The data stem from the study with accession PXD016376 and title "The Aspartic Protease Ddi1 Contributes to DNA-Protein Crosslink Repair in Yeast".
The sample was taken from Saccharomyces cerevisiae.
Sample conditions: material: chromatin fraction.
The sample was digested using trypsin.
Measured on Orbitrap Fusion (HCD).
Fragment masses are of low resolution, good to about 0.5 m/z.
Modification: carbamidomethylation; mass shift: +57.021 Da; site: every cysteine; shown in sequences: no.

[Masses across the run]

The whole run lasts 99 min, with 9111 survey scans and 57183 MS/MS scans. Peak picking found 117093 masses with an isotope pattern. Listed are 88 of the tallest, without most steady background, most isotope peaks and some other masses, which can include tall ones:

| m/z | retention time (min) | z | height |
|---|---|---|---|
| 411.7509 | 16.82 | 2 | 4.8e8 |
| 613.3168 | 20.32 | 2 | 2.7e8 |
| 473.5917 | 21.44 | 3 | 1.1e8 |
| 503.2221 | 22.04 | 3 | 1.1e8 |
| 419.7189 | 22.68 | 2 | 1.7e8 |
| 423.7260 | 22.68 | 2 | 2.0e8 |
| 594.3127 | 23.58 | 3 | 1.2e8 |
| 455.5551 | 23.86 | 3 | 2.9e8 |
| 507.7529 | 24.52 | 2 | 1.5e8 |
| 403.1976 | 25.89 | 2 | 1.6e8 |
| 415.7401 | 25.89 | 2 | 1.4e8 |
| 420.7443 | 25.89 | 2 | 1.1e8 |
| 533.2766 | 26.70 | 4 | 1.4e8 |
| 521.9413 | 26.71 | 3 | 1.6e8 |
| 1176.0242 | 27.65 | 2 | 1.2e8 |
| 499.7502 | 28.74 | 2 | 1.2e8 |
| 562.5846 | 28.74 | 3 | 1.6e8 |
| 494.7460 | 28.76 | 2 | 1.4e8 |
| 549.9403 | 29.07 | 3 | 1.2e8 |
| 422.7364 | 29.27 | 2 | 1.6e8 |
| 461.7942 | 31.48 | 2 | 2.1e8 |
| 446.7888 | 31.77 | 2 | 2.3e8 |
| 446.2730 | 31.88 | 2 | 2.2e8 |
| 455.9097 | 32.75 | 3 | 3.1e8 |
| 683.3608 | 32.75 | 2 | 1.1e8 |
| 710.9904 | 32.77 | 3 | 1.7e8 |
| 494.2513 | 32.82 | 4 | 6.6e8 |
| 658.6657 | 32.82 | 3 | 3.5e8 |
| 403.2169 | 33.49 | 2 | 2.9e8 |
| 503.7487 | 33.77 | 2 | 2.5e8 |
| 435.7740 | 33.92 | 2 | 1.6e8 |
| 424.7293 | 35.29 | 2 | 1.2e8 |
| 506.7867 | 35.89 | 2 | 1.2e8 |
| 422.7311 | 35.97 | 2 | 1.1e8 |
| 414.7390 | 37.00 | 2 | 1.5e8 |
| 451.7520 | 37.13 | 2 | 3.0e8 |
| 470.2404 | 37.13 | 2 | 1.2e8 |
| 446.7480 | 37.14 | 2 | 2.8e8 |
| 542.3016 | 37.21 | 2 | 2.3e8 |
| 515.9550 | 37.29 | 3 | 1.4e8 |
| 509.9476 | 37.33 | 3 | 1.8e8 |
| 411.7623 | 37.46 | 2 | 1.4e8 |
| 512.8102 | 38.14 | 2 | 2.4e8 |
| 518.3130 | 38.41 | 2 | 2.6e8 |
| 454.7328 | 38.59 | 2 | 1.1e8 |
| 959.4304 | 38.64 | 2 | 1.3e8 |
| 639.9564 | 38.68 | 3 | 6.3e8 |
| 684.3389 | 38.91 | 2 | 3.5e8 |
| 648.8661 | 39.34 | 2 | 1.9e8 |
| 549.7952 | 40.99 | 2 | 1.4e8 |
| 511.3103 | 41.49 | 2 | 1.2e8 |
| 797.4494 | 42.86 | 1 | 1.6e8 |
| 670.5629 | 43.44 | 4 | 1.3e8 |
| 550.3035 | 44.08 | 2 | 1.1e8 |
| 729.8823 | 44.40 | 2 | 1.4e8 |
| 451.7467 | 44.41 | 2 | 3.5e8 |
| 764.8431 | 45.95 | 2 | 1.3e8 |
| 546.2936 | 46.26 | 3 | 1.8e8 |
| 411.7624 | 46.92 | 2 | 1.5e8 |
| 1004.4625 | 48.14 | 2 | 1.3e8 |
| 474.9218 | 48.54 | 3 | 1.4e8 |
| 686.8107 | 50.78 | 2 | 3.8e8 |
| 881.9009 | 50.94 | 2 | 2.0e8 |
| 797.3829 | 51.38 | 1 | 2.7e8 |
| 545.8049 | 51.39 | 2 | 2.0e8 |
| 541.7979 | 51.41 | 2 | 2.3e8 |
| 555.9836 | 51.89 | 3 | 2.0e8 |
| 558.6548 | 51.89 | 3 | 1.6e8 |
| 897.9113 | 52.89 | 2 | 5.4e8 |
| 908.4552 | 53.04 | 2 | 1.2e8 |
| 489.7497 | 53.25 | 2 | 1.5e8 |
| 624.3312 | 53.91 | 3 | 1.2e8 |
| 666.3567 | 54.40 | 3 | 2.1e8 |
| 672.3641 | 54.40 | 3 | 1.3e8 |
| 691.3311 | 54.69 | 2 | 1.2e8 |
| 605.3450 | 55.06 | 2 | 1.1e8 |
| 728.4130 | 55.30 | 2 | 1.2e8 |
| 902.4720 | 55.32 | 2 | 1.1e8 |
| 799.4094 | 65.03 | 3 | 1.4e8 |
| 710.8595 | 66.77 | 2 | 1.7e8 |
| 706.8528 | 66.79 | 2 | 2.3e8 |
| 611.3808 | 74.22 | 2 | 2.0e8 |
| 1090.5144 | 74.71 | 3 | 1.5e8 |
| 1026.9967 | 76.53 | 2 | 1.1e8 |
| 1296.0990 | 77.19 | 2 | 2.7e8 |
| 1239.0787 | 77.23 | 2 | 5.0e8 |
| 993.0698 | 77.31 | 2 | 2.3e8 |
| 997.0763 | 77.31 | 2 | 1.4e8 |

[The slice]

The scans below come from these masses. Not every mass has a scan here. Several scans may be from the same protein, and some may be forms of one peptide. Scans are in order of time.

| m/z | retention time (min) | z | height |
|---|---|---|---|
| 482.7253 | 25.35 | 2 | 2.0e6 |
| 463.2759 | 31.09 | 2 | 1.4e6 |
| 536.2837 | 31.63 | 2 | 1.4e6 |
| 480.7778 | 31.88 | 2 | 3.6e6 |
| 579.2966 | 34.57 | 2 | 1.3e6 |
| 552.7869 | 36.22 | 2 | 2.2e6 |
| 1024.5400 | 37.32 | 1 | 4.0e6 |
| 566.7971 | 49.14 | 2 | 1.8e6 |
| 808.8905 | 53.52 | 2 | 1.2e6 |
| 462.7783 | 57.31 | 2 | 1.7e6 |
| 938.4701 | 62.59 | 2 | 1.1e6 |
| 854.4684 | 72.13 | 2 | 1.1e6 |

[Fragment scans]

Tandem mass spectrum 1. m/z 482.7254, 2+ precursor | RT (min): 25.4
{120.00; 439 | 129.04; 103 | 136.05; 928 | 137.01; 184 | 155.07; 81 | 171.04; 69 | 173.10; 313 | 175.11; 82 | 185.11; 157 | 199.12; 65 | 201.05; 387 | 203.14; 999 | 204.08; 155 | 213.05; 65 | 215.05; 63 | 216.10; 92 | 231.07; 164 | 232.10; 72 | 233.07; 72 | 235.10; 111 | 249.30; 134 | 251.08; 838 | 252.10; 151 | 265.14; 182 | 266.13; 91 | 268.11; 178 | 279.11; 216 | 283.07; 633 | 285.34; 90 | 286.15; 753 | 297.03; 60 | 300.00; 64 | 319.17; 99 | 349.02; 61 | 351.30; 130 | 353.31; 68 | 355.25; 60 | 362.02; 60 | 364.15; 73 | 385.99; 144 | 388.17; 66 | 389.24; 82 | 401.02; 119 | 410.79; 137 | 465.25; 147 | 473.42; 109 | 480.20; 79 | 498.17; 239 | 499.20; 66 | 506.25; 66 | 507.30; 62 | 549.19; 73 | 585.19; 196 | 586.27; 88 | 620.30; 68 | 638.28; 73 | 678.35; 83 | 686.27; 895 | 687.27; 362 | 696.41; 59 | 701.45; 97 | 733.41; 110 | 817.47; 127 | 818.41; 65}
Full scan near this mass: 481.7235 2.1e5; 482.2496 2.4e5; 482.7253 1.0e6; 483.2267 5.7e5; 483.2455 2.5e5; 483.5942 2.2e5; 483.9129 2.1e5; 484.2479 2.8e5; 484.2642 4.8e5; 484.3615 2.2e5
Assignments: 185.11 y1, 286.15 y2, 401.02 y3, 498.17 y4, 585.19 y5, 686.27 y6, 817.47 y7, 279.11 b2, 268.11 y2-H2O, 480.20 y4-H2O, 362.02 b3-H2O, 251.08 a2, 499.20 y4 M+1, 586.27 y5 M+1, 687.27 y6 M+1, 818.41 y7 M+1
Ranking:
1) FMTSPDTR[Label:13C(6)15N(4)] | confident
Protein: Exportin-1 (CRM1, P30822)

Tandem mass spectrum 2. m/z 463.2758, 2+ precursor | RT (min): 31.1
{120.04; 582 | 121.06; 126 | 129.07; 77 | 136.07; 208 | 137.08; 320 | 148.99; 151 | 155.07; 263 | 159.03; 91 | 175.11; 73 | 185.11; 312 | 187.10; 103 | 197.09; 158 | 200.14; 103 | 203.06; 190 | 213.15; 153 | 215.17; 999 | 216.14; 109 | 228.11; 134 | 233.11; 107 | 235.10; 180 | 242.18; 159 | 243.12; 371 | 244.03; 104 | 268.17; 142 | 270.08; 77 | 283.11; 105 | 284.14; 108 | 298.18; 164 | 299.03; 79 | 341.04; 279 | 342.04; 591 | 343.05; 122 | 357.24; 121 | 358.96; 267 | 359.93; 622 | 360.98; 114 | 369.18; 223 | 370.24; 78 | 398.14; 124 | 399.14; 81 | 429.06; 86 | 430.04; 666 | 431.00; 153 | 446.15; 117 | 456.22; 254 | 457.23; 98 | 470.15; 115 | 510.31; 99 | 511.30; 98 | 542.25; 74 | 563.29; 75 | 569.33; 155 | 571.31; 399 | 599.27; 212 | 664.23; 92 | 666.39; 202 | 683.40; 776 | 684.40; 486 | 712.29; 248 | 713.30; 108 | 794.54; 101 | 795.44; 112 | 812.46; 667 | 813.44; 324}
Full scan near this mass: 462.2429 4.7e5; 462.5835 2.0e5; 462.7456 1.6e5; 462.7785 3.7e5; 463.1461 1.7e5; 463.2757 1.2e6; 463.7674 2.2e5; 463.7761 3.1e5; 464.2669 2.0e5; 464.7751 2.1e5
Assignments: 155.07 y1, 268.17 y2, 369.18 y3, 456.22 y4, 569.33 y5, 683.40 y6, 342.04 y6(2+), 812.46 y7, 243.12 b2, 357.24 b3, 470.15 b4, 137.08 y1-H2O, 666.39 y6-NH3, 795.44 y7-NH3, 215.17 a2, 370.24 y3 M+1, 457.23 y4 M+1, 813.44 y7 M+1
Ranking:
1) IENLSTLK[Label:13C(6)15N(2)] | confident
Protein: Protein phosphatase 1 regulatory subunit SDS22 (SDS22, P36047)

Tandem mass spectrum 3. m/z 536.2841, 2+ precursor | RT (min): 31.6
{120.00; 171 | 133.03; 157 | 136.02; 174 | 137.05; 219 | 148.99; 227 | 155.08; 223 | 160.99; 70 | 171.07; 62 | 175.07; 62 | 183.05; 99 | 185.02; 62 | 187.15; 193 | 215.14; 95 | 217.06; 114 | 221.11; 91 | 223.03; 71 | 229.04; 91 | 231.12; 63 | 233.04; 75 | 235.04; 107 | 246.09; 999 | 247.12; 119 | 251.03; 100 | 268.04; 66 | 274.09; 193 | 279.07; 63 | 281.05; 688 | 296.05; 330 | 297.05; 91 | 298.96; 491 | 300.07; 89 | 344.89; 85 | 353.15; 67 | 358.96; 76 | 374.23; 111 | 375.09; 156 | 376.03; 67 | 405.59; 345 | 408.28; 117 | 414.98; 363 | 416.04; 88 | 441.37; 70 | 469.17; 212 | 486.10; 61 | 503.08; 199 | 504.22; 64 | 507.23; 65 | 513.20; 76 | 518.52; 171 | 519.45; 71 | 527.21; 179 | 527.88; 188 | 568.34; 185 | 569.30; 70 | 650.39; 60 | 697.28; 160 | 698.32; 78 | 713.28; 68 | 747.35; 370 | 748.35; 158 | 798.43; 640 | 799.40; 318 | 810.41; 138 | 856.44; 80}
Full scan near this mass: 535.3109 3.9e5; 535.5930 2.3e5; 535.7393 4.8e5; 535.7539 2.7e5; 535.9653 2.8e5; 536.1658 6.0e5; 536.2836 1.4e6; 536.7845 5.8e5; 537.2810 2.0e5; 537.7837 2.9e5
Assignments: 155.08 y1, 268.04 y2, 469.17 y4, 235.04 y4(2+), 568.34 y5, 697.28 y6, 798.43 y7, 274.09 b2, 375.09 b3, 504.22 b4, 137.05 y1-H2O, 486.10 b4-H2O, 133.03 a1, 246.09 a2, 527.21 parent-H2O(2+), 569.30 y5 M+1, 698.32 y6 M+1, 799.40 y7 M+1
Ranking:
1) CLTEVSNLK[Label:13C(6)15N(2)] | confident
Protein: Exportin-1 (CRM1, P30822)

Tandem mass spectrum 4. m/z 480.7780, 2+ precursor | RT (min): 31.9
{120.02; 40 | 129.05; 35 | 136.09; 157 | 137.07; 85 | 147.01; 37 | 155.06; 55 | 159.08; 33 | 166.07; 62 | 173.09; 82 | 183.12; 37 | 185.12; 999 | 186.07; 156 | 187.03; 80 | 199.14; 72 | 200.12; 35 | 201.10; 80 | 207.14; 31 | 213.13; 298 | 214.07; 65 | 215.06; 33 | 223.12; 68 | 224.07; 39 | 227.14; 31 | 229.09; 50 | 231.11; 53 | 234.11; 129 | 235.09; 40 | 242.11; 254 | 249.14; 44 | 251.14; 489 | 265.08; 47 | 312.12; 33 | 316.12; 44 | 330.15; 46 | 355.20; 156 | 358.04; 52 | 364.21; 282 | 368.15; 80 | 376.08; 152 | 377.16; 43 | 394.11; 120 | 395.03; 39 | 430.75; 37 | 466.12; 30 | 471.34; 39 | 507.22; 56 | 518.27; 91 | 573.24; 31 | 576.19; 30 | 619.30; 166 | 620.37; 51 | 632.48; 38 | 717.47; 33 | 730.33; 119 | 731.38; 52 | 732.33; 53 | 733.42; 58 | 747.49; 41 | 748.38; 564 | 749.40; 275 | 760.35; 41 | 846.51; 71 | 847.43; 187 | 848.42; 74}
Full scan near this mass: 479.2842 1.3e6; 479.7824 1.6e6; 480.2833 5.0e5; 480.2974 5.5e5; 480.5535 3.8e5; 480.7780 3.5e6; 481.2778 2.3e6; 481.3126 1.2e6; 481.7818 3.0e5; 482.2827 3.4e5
Assignments: 155.06 y1, 242.11 y2, 355.20 y3, 518.27 y4, 619.30 y5, 748.38 y6, 847.43 y7, 213.13 b2, 730.33 y6-H2O, 185.12 a2, 136.09 Y immonium, 620.37 y5 M+1, 749.40 y6 M+1, 848.42 y7 M+1
Ranking:
1) LVETYISK[Label:13C(6)15N(2)] | confident
Protein: Exportin-1 (CRM1, P30822)

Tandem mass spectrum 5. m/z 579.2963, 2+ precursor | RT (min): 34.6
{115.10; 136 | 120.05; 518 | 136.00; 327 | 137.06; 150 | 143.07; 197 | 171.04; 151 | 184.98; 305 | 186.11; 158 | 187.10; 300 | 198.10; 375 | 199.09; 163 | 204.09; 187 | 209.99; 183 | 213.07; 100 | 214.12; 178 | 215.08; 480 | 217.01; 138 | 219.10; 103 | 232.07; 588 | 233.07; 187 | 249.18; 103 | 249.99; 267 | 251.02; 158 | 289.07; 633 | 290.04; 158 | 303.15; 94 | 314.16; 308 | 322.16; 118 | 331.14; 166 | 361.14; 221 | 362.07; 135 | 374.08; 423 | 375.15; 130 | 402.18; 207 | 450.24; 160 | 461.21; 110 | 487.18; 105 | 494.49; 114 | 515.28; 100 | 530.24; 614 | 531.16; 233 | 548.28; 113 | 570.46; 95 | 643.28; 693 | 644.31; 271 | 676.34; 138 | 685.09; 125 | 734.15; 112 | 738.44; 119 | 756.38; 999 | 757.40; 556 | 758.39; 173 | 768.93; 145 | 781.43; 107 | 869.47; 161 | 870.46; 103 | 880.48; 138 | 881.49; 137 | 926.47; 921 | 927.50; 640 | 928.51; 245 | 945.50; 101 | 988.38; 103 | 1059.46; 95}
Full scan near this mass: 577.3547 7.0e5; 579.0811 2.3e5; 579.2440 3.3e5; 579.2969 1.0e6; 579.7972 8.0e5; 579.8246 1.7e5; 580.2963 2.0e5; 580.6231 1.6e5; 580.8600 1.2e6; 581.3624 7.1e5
Assignments: 184.98 y1, 314.16 y2, 530.24 y4, 643.28 y5, 322.16 y5(2+), 756.38 y6, 869.47 y7, 926.47 y8, 232.07 b2, 289.07 b3, 402.18 b4, 515.28 b5, 214.12 b2-H2O, 204.09 a2, 570.46 parent-H2O(2+), 531.16 y4 M+1, 644.31 y5 M+1, 757.40 y6 M+1, 870.46 y7 M+1, 927.50 y8 M+1
Ranking:
1) ACGIIISEER[Label:13C(6)15N(4)] | confident
Protein: Exportin-1 (CRM1, P30822)

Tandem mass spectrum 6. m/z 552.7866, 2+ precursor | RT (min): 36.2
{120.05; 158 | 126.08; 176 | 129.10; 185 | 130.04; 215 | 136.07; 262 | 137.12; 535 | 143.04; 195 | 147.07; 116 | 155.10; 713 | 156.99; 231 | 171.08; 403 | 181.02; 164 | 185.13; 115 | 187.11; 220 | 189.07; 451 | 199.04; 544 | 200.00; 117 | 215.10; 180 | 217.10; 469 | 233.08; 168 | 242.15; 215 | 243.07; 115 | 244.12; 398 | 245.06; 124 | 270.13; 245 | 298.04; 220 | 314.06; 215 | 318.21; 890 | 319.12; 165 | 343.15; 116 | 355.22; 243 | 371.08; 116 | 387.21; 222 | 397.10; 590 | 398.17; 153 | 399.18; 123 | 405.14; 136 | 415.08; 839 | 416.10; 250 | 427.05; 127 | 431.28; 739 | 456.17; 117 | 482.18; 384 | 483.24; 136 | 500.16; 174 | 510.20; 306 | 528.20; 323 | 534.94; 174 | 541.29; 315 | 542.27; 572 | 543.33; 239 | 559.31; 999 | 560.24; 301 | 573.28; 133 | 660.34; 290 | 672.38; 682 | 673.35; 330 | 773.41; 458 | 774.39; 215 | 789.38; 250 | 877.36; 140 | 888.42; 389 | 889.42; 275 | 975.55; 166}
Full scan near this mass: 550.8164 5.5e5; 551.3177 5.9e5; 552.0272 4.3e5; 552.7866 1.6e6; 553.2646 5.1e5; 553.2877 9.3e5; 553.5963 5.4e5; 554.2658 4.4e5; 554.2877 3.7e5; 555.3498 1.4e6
Assignments: 155.10 y1, 318.21 y2, 431.28 y3, 559.31 y4, 672.38 y5, 773.41 y6, 387.21 y6(2+), 888.42 y7, 975.55 y8, 217.10 b2, 137.12 y1-H2O, 199.04 b2-H2O, 314.06 b3-H2O, 415.08 b4-H2O, 528.20 b5-H2O, 189.07 a2, 405.14 a4, 136.07 Y immonium, 416.10 b4-H2O M+1, 560.24 y4 M+1, 673.35 y5 M+1, 774.39 y6 M+1, 889.42 y7 M+1
Ranking:
1) ESDTIQLYK[Label:13C(6)15N(2)] | confident
Protein: Exportin-1 (CRM1, P30822)

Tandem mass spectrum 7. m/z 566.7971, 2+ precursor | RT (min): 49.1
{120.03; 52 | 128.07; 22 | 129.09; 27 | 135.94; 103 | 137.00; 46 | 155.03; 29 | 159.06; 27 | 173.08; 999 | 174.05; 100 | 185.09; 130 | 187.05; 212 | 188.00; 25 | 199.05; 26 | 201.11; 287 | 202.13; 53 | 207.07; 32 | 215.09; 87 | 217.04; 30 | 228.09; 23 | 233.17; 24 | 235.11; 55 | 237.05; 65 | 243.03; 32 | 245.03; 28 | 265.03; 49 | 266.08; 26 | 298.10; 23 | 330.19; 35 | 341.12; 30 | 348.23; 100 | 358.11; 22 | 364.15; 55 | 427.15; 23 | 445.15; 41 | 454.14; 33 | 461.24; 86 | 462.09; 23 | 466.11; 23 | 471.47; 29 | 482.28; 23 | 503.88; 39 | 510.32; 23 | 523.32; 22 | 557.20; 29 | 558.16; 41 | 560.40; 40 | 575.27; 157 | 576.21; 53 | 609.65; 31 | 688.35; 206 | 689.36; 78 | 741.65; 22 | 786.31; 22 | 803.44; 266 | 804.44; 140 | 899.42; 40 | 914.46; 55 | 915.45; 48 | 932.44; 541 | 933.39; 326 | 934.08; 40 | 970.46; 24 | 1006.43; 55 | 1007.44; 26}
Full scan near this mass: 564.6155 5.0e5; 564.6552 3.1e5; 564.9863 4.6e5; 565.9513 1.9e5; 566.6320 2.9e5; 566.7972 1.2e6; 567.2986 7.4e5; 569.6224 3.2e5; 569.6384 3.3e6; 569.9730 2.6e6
Assignments: 185.09 y1, 348.23 y2, 461.24 y3, 575.27 y4, 688.35 y5, 803.44 y6, 932.44 y7, 201.11 b2, 445.15 b4, 914.46 y7-H2O, 427.15 b4-H2O, 173.08 a2, 135.94 Y immonium, 462.09 y3 M+1, 576.21 y4 M+1, 689.36 y5 M+1, 804.44 y6 M+1, 933.39 y7 M+1
Ranking:
1) SLEDLNLYR[Label:13C(6)15N(4)] | confident
Protein: Protein phosphatase 1 regulatory subunit SDS22 (SDS22, P36047)

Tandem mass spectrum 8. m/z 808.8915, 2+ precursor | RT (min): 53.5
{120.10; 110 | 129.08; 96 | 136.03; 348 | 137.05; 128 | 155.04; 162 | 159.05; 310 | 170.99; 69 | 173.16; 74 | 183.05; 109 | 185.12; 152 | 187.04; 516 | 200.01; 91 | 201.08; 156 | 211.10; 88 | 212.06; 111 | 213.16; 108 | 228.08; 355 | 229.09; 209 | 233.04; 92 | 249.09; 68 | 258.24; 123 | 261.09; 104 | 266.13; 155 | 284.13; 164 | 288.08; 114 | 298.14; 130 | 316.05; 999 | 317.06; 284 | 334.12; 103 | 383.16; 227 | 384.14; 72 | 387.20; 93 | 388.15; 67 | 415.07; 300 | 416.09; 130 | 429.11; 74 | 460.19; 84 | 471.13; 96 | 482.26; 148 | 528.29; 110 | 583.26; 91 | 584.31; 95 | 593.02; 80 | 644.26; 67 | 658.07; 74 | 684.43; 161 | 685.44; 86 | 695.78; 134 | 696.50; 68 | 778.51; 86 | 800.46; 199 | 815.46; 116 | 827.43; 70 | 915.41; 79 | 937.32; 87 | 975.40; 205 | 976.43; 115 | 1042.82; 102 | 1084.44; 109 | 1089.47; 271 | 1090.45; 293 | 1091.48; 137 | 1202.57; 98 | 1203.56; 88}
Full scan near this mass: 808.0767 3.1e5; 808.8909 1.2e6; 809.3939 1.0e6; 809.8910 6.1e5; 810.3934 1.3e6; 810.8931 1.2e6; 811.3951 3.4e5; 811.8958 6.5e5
Assignments: 155.04 y1, 284.13 y2, 383.16 y3, 482.26 y4, 583.26 y5, 684.43 y6, 815.46 y7, 975.40 y8, 1089.47 y9, 1202.57 y10, 187.04 b2, 316.05 b3, 415.07 b4, 528.29 b5, 266.13 y2-H2O, 298.14 b3-H2O, 915.41 b8-H2O, 159.05 a2, 288.08 a3, 387.20 a4, 384.14 y3 M+1, 685.44 y6 M+1, 976.43 y8 M+1, 1203.56 y10 M+1
Ranking:
1) DAEVLNCMTTVVEK[Label:13C(6)15N(2)] | confident
Protein: Exportin-1 (CRM1, P30822)

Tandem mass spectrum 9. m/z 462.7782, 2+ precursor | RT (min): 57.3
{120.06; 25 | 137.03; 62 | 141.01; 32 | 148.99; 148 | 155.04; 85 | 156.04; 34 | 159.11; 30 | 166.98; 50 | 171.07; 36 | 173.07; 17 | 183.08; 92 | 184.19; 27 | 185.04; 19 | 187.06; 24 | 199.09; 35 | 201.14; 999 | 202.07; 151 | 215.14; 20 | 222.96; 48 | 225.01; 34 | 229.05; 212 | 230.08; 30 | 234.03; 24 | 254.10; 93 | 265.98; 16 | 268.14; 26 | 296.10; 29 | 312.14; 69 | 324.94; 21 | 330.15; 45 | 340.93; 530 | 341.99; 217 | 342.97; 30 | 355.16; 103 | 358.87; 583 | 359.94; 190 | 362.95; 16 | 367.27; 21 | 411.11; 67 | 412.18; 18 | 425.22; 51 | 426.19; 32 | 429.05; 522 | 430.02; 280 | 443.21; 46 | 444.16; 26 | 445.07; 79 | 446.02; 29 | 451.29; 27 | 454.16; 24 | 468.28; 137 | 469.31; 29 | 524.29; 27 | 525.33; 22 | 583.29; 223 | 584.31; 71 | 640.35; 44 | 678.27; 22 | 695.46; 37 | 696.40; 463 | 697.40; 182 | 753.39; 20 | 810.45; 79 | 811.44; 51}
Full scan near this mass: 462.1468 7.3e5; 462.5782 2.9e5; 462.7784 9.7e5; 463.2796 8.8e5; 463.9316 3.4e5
Assignments: 155.04 y1, 254.10 y2, 355.16 y3, 468.28 y4, 583.29 y5, 696.40 y6, 229.05 b2, 137.03 y1-H2O, 451.29 y4-NH3, 678.27 y6-H2O, 201.14 a2, 469.31 y4 M+1, 584.31 y5 M+1, 697.40 y6 M+1
Ranking:
1) DLLDLTVK[Label:13C(6)15N(2)] | confident
Protein: Exportin-1 (CRM1, P30822)

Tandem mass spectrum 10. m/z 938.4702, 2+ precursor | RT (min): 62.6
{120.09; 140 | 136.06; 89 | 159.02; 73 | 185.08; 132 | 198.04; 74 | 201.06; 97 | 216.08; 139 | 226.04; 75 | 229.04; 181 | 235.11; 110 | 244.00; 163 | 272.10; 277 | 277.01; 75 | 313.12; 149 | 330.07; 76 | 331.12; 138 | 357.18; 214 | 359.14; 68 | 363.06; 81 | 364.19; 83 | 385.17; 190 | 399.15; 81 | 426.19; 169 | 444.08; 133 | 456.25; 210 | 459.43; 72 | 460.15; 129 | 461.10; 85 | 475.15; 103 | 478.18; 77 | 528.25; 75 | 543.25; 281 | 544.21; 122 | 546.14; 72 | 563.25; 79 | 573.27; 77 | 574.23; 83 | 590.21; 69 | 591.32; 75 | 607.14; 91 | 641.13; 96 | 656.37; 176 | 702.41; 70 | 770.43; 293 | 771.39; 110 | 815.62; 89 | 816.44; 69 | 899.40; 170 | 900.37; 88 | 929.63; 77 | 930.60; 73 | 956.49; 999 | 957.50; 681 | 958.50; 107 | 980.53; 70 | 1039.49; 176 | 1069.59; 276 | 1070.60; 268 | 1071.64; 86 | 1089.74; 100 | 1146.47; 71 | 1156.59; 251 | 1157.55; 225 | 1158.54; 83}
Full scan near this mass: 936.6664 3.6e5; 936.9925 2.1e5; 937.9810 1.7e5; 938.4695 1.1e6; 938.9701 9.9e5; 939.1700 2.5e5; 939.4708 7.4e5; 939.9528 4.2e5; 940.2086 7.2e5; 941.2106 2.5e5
Assignments: 185.08 y1, 272.10 y2, 385.17 y3, 456.25 y4, 543.25 y5, 656.37 y6, 770.43 y7, 899.40 y8, 956.49 y9, 1069.59 y10, 1156.59 y11, 229.04 b2, 357.18 b3, 444.08 b4, 591.32 b5, 426.19 b4-H2O, 573.27 b5-H2O, 574.23 b5-NH3, 702.41 b6-H2O, 201.06 a2, 563.25 a5, 929.63 parent-H2O(2+), 120.09 F immonium, 544.21 y5 M+1, 771.39 y7 M+1, 900.37 y8 M+1, 957.50 y9 M+1, 1157.55 y11 M+1
Ranking:
1) IDQSFESLGENLSALSR[Label:13C(6)15N(4)] | confident
Protein: Protein phosphatase 1 regulatory subunit SDS22 (SDS22, P36047)

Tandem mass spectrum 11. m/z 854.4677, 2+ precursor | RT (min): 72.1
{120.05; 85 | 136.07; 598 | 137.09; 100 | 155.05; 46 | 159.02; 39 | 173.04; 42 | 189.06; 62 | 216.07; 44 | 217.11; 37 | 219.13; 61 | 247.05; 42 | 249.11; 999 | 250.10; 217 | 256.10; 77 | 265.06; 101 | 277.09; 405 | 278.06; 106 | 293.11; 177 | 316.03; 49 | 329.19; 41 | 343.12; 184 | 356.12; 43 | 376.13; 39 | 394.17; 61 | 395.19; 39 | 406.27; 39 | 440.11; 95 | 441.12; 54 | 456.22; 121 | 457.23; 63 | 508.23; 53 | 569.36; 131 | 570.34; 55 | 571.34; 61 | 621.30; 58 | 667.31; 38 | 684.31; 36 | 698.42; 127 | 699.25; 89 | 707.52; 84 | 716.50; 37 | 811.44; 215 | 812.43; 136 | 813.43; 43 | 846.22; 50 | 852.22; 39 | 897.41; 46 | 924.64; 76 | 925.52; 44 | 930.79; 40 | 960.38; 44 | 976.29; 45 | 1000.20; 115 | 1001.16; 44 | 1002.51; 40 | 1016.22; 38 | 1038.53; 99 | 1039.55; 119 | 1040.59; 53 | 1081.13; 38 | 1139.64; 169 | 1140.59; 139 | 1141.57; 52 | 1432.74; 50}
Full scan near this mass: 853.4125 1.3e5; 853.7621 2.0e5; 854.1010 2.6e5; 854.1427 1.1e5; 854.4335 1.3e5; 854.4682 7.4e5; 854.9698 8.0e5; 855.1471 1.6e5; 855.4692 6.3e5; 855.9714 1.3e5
Assignments: 155.05 y1, 256.10 y2, 343.12 y3, 456.22 y4, 569.36 y5, 698.42 y6, 811.44 y7, 406.27 y7(2+), 924.64 y8, 1038.53 y9, 1139.64 y10, 716.50 y12(2+), 277.09 b2, 440.11 b3, 897.41 b7, 707.52 y12-H2O(2+), 249.11 a2, 812.43 y7 M+1, 925.52 y8 M+1, 1140.59 y10 M+1
Ranking:
1) YIYETNILELLSTK[Label:13C(6)15N(2)] | confident
Protein: Exportin-1 (CRM1, P30822)

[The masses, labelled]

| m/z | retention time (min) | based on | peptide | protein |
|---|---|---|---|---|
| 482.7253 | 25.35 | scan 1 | FMTSPDTR[Label:13C(6)15N(4)] | CRM1 |
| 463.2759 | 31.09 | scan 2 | IENLSTLK[Label:13C(6)15N(2)] | SDS22 |
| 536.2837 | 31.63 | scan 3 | CLTEVSNLK[Label:13C(6)15N(2)] | CRM1 |
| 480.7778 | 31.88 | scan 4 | LVETYISK[Label:13C(6)15N(2)] | CRM1 |
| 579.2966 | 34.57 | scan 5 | ACGIIISEER[Label:13C(6)15N(4)] | CRM1 |
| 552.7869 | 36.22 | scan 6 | ESDTIQLYK[Label:13C(6)15N(2)] | CRM1 |
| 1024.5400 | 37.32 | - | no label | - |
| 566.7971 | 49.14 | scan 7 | SLEDLNLYR[Label:13C(6)15N(4)] | SDS22 |
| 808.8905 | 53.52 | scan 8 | DAEVLNCMTTVVEK[Label:13C(6)15N(2)] | CRM1 |
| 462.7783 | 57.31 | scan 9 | DLLDLTVK[Label:13C(6)15N(2)] | CRM1 |
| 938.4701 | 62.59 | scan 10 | IDQSFESLGENLSALSR[Label:13C(6)15N(4)] | SDS22 |
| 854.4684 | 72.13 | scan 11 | YIYETNILELLSTK[Label:13C(6)15N(2)] | CRM1 |

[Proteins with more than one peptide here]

- Scans 1, 3, 4, 5, 6, 8, 9 and 11: 8 peptides of Exportin-1 (CRM1, P30822). These scans cover residues 228-249, 255-263, 458-466, 534-541, 647-656, 769-776 and 808-821 of its 1084 residues.
- Scans 2, 7 and 10: 3 peptides of Protein phosphatase 1 regulatory subunit SDS22 (SDS22, P36047). These scans cover residues 56-64, 150-157 and 281-297 of its 338 residues.